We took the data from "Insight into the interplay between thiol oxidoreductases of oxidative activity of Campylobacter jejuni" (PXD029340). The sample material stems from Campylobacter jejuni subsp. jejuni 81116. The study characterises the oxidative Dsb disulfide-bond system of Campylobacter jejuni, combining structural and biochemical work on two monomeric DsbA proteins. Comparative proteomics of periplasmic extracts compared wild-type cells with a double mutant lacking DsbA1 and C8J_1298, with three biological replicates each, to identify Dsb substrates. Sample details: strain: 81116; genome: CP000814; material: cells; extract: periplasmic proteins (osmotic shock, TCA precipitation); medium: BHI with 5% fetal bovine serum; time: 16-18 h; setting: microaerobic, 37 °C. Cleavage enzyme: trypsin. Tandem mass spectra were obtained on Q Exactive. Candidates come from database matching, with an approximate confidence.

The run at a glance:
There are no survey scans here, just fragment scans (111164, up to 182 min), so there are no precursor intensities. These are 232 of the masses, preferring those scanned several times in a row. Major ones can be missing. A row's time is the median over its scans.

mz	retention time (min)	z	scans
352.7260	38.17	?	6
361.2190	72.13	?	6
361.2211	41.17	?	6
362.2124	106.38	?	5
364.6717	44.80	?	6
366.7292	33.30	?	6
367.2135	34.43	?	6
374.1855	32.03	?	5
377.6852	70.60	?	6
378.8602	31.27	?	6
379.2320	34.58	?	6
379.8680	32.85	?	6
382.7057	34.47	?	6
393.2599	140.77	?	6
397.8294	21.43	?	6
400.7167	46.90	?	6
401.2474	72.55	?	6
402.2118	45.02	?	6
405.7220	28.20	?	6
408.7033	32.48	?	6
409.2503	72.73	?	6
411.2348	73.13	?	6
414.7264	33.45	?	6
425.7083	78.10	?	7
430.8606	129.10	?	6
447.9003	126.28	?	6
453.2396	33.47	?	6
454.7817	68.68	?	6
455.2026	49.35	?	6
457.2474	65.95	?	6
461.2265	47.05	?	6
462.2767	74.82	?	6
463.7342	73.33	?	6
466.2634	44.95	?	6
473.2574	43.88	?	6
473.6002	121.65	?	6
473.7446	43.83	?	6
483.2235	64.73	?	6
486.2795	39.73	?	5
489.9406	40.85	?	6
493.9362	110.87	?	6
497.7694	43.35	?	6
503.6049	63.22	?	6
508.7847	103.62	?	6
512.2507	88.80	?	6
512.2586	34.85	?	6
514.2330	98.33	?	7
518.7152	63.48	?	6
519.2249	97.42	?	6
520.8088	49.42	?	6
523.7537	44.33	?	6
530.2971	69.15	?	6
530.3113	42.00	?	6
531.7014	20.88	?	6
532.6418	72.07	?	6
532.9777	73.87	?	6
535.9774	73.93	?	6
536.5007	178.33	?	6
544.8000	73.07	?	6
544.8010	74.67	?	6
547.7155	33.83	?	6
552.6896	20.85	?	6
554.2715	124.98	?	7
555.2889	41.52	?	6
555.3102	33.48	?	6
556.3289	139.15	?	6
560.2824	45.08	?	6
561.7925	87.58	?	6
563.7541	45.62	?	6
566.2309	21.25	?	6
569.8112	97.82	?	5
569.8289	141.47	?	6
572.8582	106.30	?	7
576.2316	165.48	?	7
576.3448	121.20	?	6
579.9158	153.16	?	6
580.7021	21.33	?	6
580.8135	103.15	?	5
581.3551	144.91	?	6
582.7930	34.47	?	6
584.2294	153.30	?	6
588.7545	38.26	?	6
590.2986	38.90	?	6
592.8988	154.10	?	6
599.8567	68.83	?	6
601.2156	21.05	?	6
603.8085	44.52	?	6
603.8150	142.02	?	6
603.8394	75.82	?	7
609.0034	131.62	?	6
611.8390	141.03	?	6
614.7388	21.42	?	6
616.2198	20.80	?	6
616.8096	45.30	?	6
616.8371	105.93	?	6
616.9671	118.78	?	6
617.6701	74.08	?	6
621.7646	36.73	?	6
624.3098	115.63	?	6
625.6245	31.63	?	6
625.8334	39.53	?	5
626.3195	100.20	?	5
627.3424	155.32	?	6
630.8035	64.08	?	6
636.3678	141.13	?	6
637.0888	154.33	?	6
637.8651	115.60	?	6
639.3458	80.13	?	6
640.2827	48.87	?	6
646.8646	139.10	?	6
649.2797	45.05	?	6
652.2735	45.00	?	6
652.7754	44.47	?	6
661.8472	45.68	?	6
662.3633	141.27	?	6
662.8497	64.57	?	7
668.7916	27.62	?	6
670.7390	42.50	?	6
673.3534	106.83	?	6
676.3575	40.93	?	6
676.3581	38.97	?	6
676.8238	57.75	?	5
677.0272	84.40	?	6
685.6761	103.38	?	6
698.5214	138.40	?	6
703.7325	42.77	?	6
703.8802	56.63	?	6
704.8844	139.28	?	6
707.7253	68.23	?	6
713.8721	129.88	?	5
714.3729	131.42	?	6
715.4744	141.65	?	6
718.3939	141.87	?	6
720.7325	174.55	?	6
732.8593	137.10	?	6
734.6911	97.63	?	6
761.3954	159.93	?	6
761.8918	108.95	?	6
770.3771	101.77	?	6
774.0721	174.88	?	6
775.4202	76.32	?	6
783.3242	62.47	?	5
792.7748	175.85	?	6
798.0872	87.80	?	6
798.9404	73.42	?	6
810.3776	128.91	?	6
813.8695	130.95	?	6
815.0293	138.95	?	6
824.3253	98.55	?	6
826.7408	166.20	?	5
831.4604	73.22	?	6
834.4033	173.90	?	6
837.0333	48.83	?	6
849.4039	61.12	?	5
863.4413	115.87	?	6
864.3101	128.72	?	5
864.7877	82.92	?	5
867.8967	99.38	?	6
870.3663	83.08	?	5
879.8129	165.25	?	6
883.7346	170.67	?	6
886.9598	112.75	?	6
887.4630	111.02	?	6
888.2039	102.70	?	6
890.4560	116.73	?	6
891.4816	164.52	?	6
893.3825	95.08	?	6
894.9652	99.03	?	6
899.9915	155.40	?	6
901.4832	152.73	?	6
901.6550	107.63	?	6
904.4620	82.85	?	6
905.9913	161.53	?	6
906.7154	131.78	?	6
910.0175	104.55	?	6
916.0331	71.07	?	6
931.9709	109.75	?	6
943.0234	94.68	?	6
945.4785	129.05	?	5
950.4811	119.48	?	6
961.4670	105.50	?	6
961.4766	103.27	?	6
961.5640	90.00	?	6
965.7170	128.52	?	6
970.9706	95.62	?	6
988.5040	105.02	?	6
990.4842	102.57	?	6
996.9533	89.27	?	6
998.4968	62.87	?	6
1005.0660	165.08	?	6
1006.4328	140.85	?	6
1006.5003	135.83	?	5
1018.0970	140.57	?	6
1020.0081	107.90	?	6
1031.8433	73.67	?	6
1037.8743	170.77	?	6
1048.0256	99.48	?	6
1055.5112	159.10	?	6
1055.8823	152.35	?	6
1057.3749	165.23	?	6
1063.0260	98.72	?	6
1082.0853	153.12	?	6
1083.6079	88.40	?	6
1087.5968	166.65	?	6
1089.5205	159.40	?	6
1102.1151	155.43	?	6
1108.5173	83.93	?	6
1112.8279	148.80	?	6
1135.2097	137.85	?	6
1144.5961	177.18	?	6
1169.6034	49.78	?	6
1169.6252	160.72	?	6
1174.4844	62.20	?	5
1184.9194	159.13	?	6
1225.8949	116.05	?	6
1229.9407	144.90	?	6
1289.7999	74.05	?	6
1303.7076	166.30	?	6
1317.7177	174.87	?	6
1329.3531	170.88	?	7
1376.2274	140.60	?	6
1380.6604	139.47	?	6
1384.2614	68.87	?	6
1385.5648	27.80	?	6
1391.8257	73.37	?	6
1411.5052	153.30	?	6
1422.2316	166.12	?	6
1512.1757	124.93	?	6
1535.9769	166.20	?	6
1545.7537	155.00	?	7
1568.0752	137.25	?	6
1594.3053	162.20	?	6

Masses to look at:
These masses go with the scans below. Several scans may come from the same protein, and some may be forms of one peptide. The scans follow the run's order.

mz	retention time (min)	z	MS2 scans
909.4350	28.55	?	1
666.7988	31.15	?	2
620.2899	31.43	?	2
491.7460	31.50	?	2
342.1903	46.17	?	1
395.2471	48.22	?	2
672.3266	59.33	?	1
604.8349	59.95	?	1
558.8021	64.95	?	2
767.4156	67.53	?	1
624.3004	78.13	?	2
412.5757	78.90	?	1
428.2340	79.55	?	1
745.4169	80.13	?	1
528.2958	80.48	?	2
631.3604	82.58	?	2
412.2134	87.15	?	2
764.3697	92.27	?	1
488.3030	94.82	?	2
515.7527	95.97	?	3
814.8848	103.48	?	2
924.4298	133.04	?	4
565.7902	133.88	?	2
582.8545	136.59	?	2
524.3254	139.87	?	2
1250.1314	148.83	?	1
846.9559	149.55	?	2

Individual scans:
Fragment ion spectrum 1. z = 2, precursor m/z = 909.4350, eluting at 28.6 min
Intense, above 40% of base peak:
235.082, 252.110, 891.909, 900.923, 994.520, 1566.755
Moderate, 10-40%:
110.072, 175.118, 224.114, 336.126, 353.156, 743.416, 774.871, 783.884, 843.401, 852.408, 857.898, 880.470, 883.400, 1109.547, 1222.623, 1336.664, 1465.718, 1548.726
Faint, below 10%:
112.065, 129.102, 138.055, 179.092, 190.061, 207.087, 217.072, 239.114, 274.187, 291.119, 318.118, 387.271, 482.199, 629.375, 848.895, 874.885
Peptide: NHTENLDNHNNQLVR (very high, 99%)
Source protein: Type I restriction enzyme R protein N-terminal domain-containing protein (GZ535_000105, A0A6C8BM96)
Peak identities: 175.12 [y1], 274.19 [y2], 387.27 [y3], 629.38 [y5], 743.42 [y6], 880.47 [y7], 994.52 [y8], 1109.55 [y9], 1222.62 [y10], 1336.66 [y11], 1465.72 [y12], 1566.76 [y13], 783.88 [y13++], 852.41 [y14++], 252.11 [b2], 353.16 [b3], 482.20 [b4], 1548.73 [y13-H2O], 774.87 [y13-H2O++], 843.40 [y14-H2O++], 235.08 [b2-NH3], 336.13 [b3-NH3], 224.11 [a2], 900.92 [precursor-NH3++], 239.11 [int. HT], 110.07 [immonium H]

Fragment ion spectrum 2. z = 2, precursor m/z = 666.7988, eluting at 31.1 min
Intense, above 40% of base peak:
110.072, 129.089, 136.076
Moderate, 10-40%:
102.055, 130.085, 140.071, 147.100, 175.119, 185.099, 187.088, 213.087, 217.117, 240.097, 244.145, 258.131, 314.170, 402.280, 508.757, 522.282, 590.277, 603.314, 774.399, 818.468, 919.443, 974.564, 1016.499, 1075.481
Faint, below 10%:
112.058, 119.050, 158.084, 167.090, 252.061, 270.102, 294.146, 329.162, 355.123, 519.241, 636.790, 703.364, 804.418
Peptide: EQDGEALANEEK (high, 90%)
Source protein: Small ribosomal subunit protein uS2 (rpsB, A8FMN8)
Peak identities: 519.24 [y4], 590.28 [y5], 703.36 [y6], 774.40 [y7], 1075.48 [y10], 130.09 [y1-NH3], 240.10 [b2-H2O], 355.12 [b3-H2O], 102.06 [a1]

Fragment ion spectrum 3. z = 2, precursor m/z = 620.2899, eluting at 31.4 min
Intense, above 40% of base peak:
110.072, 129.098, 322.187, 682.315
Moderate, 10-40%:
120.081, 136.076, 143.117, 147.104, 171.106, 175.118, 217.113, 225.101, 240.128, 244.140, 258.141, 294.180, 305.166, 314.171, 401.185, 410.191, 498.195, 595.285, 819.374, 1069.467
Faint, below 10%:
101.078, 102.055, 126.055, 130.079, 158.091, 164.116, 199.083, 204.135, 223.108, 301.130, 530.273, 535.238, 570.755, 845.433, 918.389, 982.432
Peptide: VASYHSGTDFR (very high, 99%)
Source protein: M23 family peptidase (DVI03_02145, A0AAD2QWQ1)
Peak identities: 175.12 [y1], 322.19 [y2], 595.29 [y5], 682.32 [y6], 819.37 [y7], 410.19 [y7++], 982.43 [y8], 1069.47 [y9], 535.24 [y9++], 570.76 [y10++], 258.14 [b3], 918.39 [b9], 158.09 [y1-NH3], 401.19 [y7-H2O++], 143.12 [a2], 301.13 [int. YH], 110.07 [immonium H], 120.08 [immonium F], 136.08 [immonium Y]

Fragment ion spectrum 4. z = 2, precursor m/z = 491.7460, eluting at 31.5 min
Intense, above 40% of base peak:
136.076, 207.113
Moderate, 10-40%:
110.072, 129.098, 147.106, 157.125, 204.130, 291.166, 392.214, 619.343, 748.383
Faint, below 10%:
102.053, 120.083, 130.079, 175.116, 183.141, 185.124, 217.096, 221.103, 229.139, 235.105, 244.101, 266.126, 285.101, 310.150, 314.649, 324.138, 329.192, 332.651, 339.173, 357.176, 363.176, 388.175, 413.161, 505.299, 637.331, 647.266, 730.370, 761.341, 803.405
Peptide: AYENLTSGK (very high, 99%)
Source protein: NAD(P)-dependent alcohol dehydrogenase (GZ535_001515, A0A6C8BU69)
Peak identities: 291.17 [y3], 392.21 [y4], 505.30 [y5], 619.34 [y6], 748.38 [y7], 235.11 [b2], 730.37 [y7-H2O], 217.10 [b2-H2O], 761.34 [b7-H2O], 207.11 [a2], 357.18 [int. ENL], 136.08 [immonium Y]

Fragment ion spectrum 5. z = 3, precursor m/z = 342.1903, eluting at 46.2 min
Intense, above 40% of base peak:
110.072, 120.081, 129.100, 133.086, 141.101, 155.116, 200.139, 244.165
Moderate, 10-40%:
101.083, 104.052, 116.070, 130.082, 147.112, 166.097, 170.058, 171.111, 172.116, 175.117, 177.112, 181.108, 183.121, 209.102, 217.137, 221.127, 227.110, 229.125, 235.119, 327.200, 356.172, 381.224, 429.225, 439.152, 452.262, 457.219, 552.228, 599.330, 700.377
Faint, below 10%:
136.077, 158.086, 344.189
Peptide: NIPTFAHPK (high, 95%)
Source protein: M23 family peptidase (DVI03_02145, A0AAD2QWQ1)
Peak identities: 147.11 [y1], 244.17 [y2], 381.22 [y3], 452.26 [y4], 599.33 [y5], 700.38 [y6], 200.14 [a2], 356.17 [int. FAH], 457.22 [int. TFAH], 110.07 [immonium H], 120.08 [immonium F]

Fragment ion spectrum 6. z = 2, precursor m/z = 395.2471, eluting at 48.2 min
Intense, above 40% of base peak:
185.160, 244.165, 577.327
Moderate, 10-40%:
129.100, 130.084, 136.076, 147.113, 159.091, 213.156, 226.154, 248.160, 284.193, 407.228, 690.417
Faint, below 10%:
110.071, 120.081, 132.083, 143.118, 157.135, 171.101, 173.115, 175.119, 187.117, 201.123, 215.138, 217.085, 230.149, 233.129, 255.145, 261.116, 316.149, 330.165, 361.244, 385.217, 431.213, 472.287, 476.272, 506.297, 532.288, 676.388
Peptide: VLAVYPK (very high, 99%)
Source protein: Large ribosomal subunit protein uL24 (rplX, A8FP10)
Peak identities: 147.11 [y1], 244.17 [y2], 407.23 [y3], 506.30 [y4], 577.33 [y5], 690.42 [y6], 213.16 [b2], 284.19 [b3], 129.10 [y1-H2O], 130.08 [y1-NH3], 226.15 [y2-H2O], 136.08 [immonium Y]

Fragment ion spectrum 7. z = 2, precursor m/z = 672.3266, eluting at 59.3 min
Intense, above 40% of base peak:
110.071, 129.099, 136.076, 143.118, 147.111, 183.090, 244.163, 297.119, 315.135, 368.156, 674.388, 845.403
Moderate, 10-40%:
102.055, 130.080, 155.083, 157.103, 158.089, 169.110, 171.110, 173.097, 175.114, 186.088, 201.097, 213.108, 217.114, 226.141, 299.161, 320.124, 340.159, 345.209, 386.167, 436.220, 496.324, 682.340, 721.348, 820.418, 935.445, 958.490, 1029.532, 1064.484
Peptide: EANAIYSSYTPK (very high, 99%)
Source protein: M23 family peptidase (DVI03_02145, A0AAD2QWQ1)
Peak identities: 147.11 [y1], 244.16 [y2], 345.21 [y3], 682.34 [y6], 845.40 [y7], 958.49 [y8], 1029.53 [y9], 315.14 [b3], 386.17 [b4], 297.12 [b3-H2O], 368.16 [b4-H2O], 102.06 [a1], 186.09 [int. AN], 136.08 [immonium Y]

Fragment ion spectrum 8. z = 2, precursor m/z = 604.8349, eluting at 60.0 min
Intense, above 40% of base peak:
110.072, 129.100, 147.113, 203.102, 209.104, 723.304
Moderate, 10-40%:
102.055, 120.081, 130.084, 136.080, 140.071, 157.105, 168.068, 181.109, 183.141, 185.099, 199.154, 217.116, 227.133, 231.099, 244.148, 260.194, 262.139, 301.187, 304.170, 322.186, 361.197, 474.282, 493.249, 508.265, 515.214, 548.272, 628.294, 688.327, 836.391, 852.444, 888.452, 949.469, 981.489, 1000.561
Peptide: HAIGDNDILIK (very high, 99%)
Source protein: NAD(P)-dependent alcohol dehydrogenase (GZ535_001515, A0A6C8BU69)
Peak identities: 147.11 [y1], 260.19 [y2], 1000.56 [y9], 209.10 [b2], 322.19 [b3], 723.30 [b7], 836.39 [b8], 949.47 [b9], 130.08 [y1-NH3], 361.20 [b4-H2O], 181.11 [a2], 110.07 [immonium H]

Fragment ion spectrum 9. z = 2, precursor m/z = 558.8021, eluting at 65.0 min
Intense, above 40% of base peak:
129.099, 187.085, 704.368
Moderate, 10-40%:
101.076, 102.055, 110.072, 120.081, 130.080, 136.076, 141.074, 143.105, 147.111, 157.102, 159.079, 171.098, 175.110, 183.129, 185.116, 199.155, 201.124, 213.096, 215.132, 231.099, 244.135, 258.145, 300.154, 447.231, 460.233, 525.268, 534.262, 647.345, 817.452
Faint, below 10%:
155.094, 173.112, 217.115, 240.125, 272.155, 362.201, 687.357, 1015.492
Peptide: GELIGLSGASGR (high, 90%)
Source protein: M23 family peptidase (DVI03_02145, A0AAD2QWQ1)
Peak identities: 447.23 [y5], 534.26 [y6], 647.35 [y7], 704.37 [y8], 817.45 [y9], 300.15 [b3], 159.08 [a2], 258.15 [int. GLS], 102.06 [immonium E]

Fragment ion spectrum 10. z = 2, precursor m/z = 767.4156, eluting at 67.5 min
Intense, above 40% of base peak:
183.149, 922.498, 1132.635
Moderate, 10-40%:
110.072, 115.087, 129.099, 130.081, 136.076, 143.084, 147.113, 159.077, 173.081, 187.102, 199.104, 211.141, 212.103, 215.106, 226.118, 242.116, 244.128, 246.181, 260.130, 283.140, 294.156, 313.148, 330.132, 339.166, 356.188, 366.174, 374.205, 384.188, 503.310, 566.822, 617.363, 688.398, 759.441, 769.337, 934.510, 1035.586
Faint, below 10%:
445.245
Peptide: AATGTPIYAANSGIVK (very high, 99%)
Source protein: M23 family peptidase (DVI03_02145, A0AAD2QWQ1)
Peak identities: 147.11 [y1], 246.18 [y2], 617.36 [y6], 688.40 [y7], 759.44 [y8], 922.50 [y9], 1035.59 [y10], 1132.64 [y11], 566.82 [y11++], 143.08 [b2], 244.13 [b3], 226.12 [b3-H2O], 283.14 [b4-H2O], 384.19 [b5-H2O], 115.09 [a2], 159.08 [int. TG], 374.21 [int. PIY], 445.25 [int. PIYA], 136.08 [immonium Y]

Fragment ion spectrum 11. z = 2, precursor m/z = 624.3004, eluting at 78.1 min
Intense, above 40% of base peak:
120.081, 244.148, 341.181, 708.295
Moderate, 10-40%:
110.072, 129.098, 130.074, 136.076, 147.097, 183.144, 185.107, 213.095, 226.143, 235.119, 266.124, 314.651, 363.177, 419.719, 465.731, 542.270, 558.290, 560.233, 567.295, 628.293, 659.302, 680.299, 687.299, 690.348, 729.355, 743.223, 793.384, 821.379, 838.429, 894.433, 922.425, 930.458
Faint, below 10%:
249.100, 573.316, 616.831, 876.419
Peptide: ESDIFFNTFK (low, 55%)
Source protein: Copper-transporting ATPase (copA, A0A5T0XVK4), if the peptide is right
Peak identities: 120.08 [immonium F]

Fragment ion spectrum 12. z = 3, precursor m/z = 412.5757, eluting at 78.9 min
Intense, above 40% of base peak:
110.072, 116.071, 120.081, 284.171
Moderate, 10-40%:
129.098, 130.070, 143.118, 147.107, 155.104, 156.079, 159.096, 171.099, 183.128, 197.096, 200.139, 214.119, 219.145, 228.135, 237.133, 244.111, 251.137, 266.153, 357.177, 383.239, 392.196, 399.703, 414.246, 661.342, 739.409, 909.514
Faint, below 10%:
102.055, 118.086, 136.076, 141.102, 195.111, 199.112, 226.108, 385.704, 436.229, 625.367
Peptide: VNIGINELVHK (very high, 99%)
Source protein: NAD(P)-dependent alcohol dehydrogenase (GZ535_001515, A0A6C8BU69)
Peak identities: 284.17 [y2], 383.24 [y3], 625.37 [y5], 739.41 [y6], 909.51 [y8], 214.12 [b2], 357.18 [int. INE], 102.06 [immonium E], 110.07 [immonium H]

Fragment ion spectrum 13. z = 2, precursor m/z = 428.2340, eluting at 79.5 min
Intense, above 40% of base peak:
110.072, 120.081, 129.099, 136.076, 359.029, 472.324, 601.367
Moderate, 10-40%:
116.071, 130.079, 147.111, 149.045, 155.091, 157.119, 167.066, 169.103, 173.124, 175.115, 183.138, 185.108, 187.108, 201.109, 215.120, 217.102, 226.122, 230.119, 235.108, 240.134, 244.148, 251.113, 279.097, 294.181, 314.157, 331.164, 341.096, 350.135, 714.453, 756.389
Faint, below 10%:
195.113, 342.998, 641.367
Peptide: VDYAIFK (high, 95%)
Source protein: Type I restriction enzyme R protein N-terminal domain-containing protein (GZ535_000105, A0A6C8BM96)
Peak identities: 147.11 [y1], 294.18 [y2], 641.37 [y5], 756.39 [y6], 187.11 [a2], 350.14 [int. DYA], 120.08 [immonium F], 136.08 [immonium Y]

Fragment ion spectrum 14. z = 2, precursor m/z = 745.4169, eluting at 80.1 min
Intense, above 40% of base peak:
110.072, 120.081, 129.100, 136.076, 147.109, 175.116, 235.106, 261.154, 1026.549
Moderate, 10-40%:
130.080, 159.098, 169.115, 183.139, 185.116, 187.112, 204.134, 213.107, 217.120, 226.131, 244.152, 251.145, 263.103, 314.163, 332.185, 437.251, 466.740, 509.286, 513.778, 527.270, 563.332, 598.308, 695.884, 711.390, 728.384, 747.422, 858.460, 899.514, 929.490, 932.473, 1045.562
Peptide: VSGPHLHFGILAGGK (very high, 99%)
Source protein: M23 family peptidase (DVI03_02145, A0AAD2QWQ1)
Peak identities: 204.13 [y2], 261.15 [y3], 899.51 [y9], 695.88 [y14++], 728.38 [b7], 932.47 [b9], 466.74 [b9++], 1045.56 [b10], 110.07 [immonium H], 120.08 [immonium F]

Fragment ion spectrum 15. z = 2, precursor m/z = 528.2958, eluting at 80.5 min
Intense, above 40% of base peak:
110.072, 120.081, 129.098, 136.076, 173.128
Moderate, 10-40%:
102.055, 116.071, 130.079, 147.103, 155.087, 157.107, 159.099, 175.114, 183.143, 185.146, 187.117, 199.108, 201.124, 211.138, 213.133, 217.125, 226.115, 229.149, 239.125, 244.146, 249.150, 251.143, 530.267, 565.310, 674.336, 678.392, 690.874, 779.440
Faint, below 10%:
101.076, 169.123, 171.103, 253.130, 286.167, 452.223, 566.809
Peptide: LYTLIYNR (very high, 99%)
Source protein: DNA topoisomerase 1 (topA, Q9PLZ2)
Peak identities: 452.22 [y3], 565.31 [y4], 678.39 [y5], 779.44 [y6], 157.11 [y1-H2O], 136.08 [immonium Y]

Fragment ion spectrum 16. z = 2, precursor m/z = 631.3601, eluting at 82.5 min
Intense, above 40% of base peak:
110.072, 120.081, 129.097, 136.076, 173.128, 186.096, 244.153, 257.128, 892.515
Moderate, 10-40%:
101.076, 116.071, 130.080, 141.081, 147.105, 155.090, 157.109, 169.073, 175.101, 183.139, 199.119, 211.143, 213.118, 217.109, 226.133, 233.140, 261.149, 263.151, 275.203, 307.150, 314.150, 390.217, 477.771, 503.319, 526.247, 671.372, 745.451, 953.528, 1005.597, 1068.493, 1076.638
Peptide: GQALFLELDKK (very high, 99%)
Source protein: M23 family peptidase (DVI03_02145, A0AAD2QWQ1)
Peak identities: 503.32 [y4], 745.45 [y6], 892.52 [y7], 1005.60 [y8], 1076.64 [y9], 257.13 [b3], 120.08 [immonium F]

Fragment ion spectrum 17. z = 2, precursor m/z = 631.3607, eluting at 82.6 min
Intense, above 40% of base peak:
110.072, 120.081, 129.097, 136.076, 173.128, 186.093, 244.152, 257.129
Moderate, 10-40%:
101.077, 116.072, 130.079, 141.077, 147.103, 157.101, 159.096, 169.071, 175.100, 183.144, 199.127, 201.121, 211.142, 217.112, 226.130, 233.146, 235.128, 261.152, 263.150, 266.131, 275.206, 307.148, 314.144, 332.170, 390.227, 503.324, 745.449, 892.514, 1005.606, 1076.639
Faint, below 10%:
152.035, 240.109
The same precursor as scan 16 and at about the same time. Recurring here: scan 16's b3, y4, y6, y7, y8 and y9.
Peptide: GQALFLELDKK (very high, 99%)
Source protein: M23 family peptidase (DVI03_02145, A0AAD2QWQ1)
Peak identities: 275.21 [y2], 390.23 [y3], 503.32 [y4], 745.45 [y6], 892.51 [y7], 1005.61 [y8], 1076.64 [y9], 257.13 [b3], 120.08 [immonium F]

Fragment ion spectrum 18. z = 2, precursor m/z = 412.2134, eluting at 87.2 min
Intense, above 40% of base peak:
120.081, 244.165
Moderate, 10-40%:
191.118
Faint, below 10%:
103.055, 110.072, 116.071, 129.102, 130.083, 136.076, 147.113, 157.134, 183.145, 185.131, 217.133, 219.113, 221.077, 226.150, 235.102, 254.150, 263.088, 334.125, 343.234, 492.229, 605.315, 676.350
Peptide: FAIC[Methylthio]VPK (very high, 99%)
Source protein: NAD(P)-dependent alcohol dehydrogenase (GZ535_001515, A0A6C8BU69)
Peak identities: 147.11 [y1], 244.17 [y2], 343.23 [y3], 492.23 [y4], 605.32 [y5], 676.35 [y6], 219.11 [b2], 129.10 [y1-H2O], 191.12 [a2], 263.09 [int. IC[Methylthio]], 334.13 [int. AIC[Methylthio]], 120.08 [immonium F]

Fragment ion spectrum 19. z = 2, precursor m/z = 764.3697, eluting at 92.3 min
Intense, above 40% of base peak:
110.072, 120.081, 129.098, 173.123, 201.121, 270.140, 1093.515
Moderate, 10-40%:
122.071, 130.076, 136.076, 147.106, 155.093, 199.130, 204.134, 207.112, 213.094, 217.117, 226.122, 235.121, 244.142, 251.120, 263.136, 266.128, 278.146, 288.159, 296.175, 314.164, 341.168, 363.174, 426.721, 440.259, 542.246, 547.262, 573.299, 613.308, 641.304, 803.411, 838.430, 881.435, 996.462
Peptide: SISFPDGASYNIEK (high, 90%)
Source protein: Type I restriction enzyme R protein N-terminal domain-containing protein (GZ535_000105, A0A6C8BM96)
Peak identities: 881.44 [y8], 996.46 [y9], 1093.52 [y10], 547.26 [y10++], 201.12 [b2], 120.08 [immonium F], 136.08 [immonium Y]

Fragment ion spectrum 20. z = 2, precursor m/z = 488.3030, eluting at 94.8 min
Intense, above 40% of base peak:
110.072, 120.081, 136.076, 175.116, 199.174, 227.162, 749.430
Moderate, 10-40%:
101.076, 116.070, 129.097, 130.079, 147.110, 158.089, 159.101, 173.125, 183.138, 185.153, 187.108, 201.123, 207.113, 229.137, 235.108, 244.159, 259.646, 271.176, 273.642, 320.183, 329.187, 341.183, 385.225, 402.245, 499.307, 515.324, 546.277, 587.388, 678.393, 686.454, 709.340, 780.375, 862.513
Peptide: LLAYLGGIR (very high, 99%)
Source protein: Small ribosomal subunit protein uS2 (rpsB, A8FMN8)
Peak identities: 402.25 [y4], 515.32 [y5], 678.39 [y6], 749.43 [y7], 862.51 [y8], 271.18 [y2-NH3], 136.08 [immonium Y]

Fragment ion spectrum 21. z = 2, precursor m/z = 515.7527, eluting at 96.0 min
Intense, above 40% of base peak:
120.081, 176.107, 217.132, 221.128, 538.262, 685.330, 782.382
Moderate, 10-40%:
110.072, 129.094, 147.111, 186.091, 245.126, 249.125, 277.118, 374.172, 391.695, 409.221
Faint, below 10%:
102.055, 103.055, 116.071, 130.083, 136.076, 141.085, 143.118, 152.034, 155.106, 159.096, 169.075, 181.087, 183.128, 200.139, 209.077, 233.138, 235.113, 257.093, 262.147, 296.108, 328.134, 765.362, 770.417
Peptide: FTPFEFSR (very high, 99%)
Source protein: NAD(P)-dependent alcohol dehydrogenase (GZ535_001515, A0A6C8BU69)
Peak identities: 409.22 [y3], 538.26 [y4], 685.33 [y5], 782.38 [y6], 391.70 [y6++], 249.13 [b2], 245.13 [y2-NH3], 765.36 [y6-NH3], 221.13 [a2], 277.12 [int. FE], 374.17 [int. PFE], 102.06 [immonium E], 120.08 [immonium F]

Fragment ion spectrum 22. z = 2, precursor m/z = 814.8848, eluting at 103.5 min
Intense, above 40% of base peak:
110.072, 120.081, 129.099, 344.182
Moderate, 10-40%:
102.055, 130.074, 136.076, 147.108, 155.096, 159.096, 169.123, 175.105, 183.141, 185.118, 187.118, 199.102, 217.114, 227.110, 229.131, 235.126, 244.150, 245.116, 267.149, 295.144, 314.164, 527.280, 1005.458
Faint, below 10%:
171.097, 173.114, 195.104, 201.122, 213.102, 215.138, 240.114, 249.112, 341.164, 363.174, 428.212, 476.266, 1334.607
Peptide: FFTDIEQQNLMDK (very low, 25%)
Source protein: Type I restriction enzyme R protein N-terminal domain-containing protein (GZ535_000105, A0A6C8BM96), if the peptide is right
Peak identities: 1005.46 [y8], 1334.61 [y11], 295.14 [b2], 245.12 [y2-NH3], 267.15 [a2], 102.06 [immonium E], 120.08 [immonium F]

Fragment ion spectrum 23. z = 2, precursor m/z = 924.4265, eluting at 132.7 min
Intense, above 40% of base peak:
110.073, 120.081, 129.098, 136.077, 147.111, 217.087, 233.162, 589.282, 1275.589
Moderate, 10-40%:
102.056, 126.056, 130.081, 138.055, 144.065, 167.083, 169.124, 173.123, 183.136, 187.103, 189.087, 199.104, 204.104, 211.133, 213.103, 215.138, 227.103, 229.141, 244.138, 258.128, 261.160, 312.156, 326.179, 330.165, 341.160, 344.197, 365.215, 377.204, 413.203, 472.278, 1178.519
Peptide: SEIENPSDEFTSFFAK (high, 90%)
Source protein: Type I restriction enzyme R protein N-terminal domain-containing protein (GZ535_000105, A0A6C8BM96)
Peak identities: 147.11 [y1], 365.22 [y3], 1178.52 [y10], 1275.59 [y11], 330.17 [b3], 312.16 [b3-H2O], 189.09 [a2], 120.08 [immonium F]

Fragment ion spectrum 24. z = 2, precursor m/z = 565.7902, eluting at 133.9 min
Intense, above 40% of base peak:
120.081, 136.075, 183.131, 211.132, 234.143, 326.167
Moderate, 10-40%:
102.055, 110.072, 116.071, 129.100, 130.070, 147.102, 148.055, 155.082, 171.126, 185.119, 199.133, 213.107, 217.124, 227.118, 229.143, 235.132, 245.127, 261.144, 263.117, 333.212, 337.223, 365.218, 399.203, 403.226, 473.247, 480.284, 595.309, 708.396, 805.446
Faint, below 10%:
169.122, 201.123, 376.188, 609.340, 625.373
Peptide: [Gln->pyro-Glu]-QVDPLDFVSK (very high, 99%)
Source protein: M23 family peptidase (DVI03_02145, A0AAD2QWQ1)
Peak identities: 234.14 [y2], 333.21 [y3], 480.28 [y4], 595.31 [y5], 708.40 [y6], 805.45 [y7], 403.23 [y7++], 376.19 [int. LDF], 120.08 [immonium F]

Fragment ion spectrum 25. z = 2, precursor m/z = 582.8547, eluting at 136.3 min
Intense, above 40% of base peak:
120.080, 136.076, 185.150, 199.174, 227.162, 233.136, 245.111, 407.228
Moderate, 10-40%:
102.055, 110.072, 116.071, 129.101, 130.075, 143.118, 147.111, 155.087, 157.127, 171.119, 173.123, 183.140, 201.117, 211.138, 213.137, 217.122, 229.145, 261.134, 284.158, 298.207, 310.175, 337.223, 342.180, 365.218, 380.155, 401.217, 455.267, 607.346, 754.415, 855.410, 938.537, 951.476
Peptide: ILAIFSLPYK (very high, 99%)
Source protein: M23 family peptidase (DVI03_02145, A0AAD2QWQ1)
Peak identities: 147.11 [y1], 310.18 [y2], 407.23 [y3], 607.35 [y5], 754.42 [y6], 938.54 [y8], 298.21 [b3], 129.10 [y1-H2O], 120.08 [immonium F], 136.08 [immonium Y]

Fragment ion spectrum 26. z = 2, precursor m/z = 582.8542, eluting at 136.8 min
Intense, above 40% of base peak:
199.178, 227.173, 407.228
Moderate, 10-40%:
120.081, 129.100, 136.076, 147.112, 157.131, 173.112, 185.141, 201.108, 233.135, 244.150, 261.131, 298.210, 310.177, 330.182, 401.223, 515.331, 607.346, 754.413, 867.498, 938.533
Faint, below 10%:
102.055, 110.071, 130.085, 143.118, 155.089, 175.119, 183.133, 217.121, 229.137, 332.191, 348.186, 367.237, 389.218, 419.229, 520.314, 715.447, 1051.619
The same precursor as scan 25. The peaks in common include scan 25's b3, y1, y2, y3, y5, y6 and y8.
Peptide: ILAIFSLPYK (very high, 99%)
Source protein: M23 family peptidase (DVI03_02145, A0AAD2QWQ1)
Peak identities: 147.11 [y1], 310.18 [y2], 407.23 [y3], 520.31 [y4], 607.35 [y5], 754.41 [y6], 867.50 [y7], 938.53 [y8], 1051.62 [y9], 227.17 [b2], 298.21 [b3], 130.09 [y1-NH3], 389.22 [y3-H2O], 199.18 [a2], 419.23 [int. AIFS], 120.08 [immonium F], 136.08 [immonium Y]

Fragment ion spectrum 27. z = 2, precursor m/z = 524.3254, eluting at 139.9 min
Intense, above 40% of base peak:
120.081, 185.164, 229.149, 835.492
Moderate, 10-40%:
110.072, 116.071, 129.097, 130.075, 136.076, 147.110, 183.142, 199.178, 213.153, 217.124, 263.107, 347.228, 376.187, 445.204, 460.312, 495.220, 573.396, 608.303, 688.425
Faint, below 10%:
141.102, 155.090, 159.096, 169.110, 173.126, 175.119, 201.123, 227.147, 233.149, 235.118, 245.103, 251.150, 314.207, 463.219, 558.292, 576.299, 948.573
Peptide: VIFDLLSLK (very high, 99%)
Source protein: Metal-dependent hydrolase (APU83_01100, A0A5T0Z4T9)
Peak identities: 147.11 [y1], 347.23 [y3], 460.31 [y4], 573.40 [y5], 688.43 [y6], 835.49 [y7], 948.57 [y8], 185.16 [a2], 173.13 [int. LS-CO], 201.12 [int. LS], 314.21 [int. LLS], 376.19 [int. IFD], 120.08 [immonium F]

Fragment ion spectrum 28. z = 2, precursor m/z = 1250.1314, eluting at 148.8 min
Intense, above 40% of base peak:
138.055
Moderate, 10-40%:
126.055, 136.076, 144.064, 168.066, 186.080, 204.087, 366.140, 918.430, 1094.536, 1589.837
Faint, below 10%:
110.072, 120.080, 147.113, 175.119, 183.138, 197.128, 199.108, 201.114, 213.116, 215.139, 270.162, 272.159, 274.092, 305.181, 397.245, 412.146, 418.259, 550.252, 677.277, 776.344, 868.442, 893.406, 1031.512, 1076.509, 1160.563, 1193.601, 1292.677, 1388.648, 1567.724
Peptide: TLGYDVFNPSIVVPEYTADIGTK (very high, 99%)
Source protein: Type I restriction enzyme R protein N-terminal domain-containing protein (GZ535_000105, A0A6C8BM96)
Peak identities: 147.11 [y1], 305.18 [y3], 418.26 [y4], 868.44 [y8], 1193.60 [y11], 1292.68 [y12], 1589.84 [y15], 215.14 [b2], 272.16 [b3], 550.25 [b5], 1094.54 [b10], 197.13 [b2-H2O], 893.41 [b8-NH3], 1076.51 [b10-H2O], 397.25 [int. PSIV], 677.28 [int. PEYTAD], 120.08 [immonium F], 136.08 [immonium Y]

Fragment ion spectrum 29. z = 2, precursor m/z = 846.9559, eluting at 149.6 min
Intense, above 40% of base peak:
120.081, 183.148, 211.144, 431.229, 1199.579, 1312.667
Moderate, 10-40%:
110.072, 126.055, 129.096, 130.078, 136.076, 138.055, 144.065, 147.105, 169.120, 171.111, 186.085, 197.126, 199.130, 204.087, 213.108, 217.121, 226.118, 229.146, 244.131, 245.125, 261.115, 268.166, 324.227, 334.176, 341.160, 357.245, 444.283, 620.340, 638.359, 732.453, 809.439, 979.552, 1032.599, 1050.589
Peptide: VAPLLC[Methylthio]AGITTYSPLK (very high, 99%)
Source protein: NAD(P)-dependent alcohol dehydrogenase (GZ535_001515, A0A6C8BU69)
Peak identities: 357.25 [y3], 444.28 [y4], 809.44 [y7], 979.55 [y9], 1050.59 [y10], 1199.58 [y11], 1312.67 [y12], 171.11 [b2], 268.17 [b3], 324.23 [int. PLL], 136.08 [immonium Y]

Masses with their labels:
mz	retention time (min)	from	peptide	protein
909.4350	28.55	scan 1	NHTENLDNHNNQLVR	Type I restriction enzyme R protein N-terminal domain-containing protein (A0A6C8BM96)
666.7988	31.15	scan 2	EQDGEALANEEK	rpsB
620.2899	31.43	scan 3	VASYHSGTDFR	M23 family peptidase (A0AAD2QWQ1)
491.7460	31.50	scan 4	AYENLTSGK	NAD(P)-dependent alcohol dehydrogenase (A0A6C8BU69)
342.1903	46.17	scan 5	NIPTFAHPK	M23 family peptidase (A0AAD2QWQ1)
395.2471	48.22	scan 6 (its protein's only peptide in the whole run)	VLAVYPK	rplX (rests on one peptide)
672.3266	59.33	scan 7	EANAIYSSYTPK	M23 family peptidase (A0AAD2QWQ1)
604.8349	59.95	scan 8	HAIGDNDILIK	NAD(P)-dependent alcohol dehydrogenase (A0A6C8BU69)
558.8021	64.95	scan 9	GELIGLSGASGR	M23 family peptidase (A0AAD2QWQ1)
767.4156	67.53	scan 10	AATGTPIYAANSGIVK	M23 family peptidase (A0AAD2QWQ1)
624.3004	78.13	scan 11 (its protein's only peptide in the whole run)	ESDIFFNTFK (uncertain)	copA, if the peptide is right (rests on one peptide)
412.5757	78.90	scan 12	VNIGINELVHK	NAD(P)-dependent alcohol dehydrogenase (A0A6C8BU69)
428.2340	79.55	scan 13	VDYAIFK	Type I restriction enzyme R protein N-terminal domain-containing protein (A0A6C8BM96)
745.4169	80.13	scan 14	VSGPHLHFGILAGGK	M23 family peptidase (A0AAD2QWQ1)
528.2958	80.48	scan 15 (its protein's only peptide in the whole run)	LYTLIYNR	topA (rests on one peptide)
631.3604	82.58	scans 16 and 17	GQALFLELDKK	M23 family peptidase (A0AAD2QWQ1)
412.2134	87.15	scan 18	FAIC[Methylthio]VPK	NAD(P)-dependent alcohol dehydrogenase (A0A6C8BU69)
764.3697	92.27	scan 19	SISFPDGASYNIEK	Type I restriction enzyme R protein N-terminal domain-containing protein (A0A6C8BM96)
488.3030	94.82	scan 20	LLAYLGGIR	rpsB
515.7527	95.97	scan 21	FTPFEFSR	NAD(P)-dependent alcohol dehydrogenase (A0A6C8BU69)
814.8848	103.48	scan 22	FFTDIEQQNLMDK (only a guess)	Type I restriction enzyme R protein N-terminal domain-containing protein (A0A6C8BM96), if the peptide is right
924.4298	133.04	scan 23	SEIENPSDEFTSFFAK	Type I restriction enzyme R protein N-terminal domain-containing protein (A0A6C8BM96)
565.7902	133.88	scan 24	[Gln->pyro-Glu]-QVDPLDFVSK	M23 family peptidase (A0AAD2QWQ1)
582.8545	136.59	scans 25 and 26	ILAIFSLPYK	M23 family peptidase (A0AAD2QWQ1)
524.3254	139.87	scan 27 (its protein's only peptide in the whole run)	VIFDLLSLK	Metal-dependent hydrolase (A0A5T0Z4T9) (rests on one peptide)
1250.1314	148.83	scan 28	TLGYDVFNPSIVVPEYTADIGTK	Type I restriction enzyme R protein N-terminal domain-containing protein (A0A6C8BM96)
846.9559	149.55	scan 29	VAPLLC[Methylthio]AGITTYSPLK	NAD(P)-dependent alcohol dehydrogenase (A0A6C8BU69)

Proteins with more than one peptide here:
- Scans 1, 13, 19, 23 and 28: 5 peptides of Type I restriction enzyme R protein N-terminal domain-containing protein (GZ535_000105, A0A6C8BM96). These scans cover residues 38-60, 65-71, 83-97, 181-196 and 315-328 of its 347 residues. Scan 22 may belong here too.
- Scans 2 and 20: 2 peptides of Small ribosomal subunit protein uS2 (rpsB, A8FMN8). These scans cover residues 142-150 and 227-238 of its 263 residues.
- Scans 3, 5, 7, 9, 10, 14, 16, 17, 24, 25 and 26: 9 peptides of M23 family peptidase (DVI03_02145, A0AAD2QWQ1). These scans cover residues 25-35, 46-54, 59-68, 124-135, 164-190 and 231-267 of its 273 residues.
- Scans 4, 8, 12, 18, 21 and 29: 6 peptides of NAD(P)-dependent alcohol dehydrogenase (GZ535_001515, A0A6C8BU69). These scans cover residues 25-43, 152-158, 165-180, 285-295 and 338-346 of its 358 residues.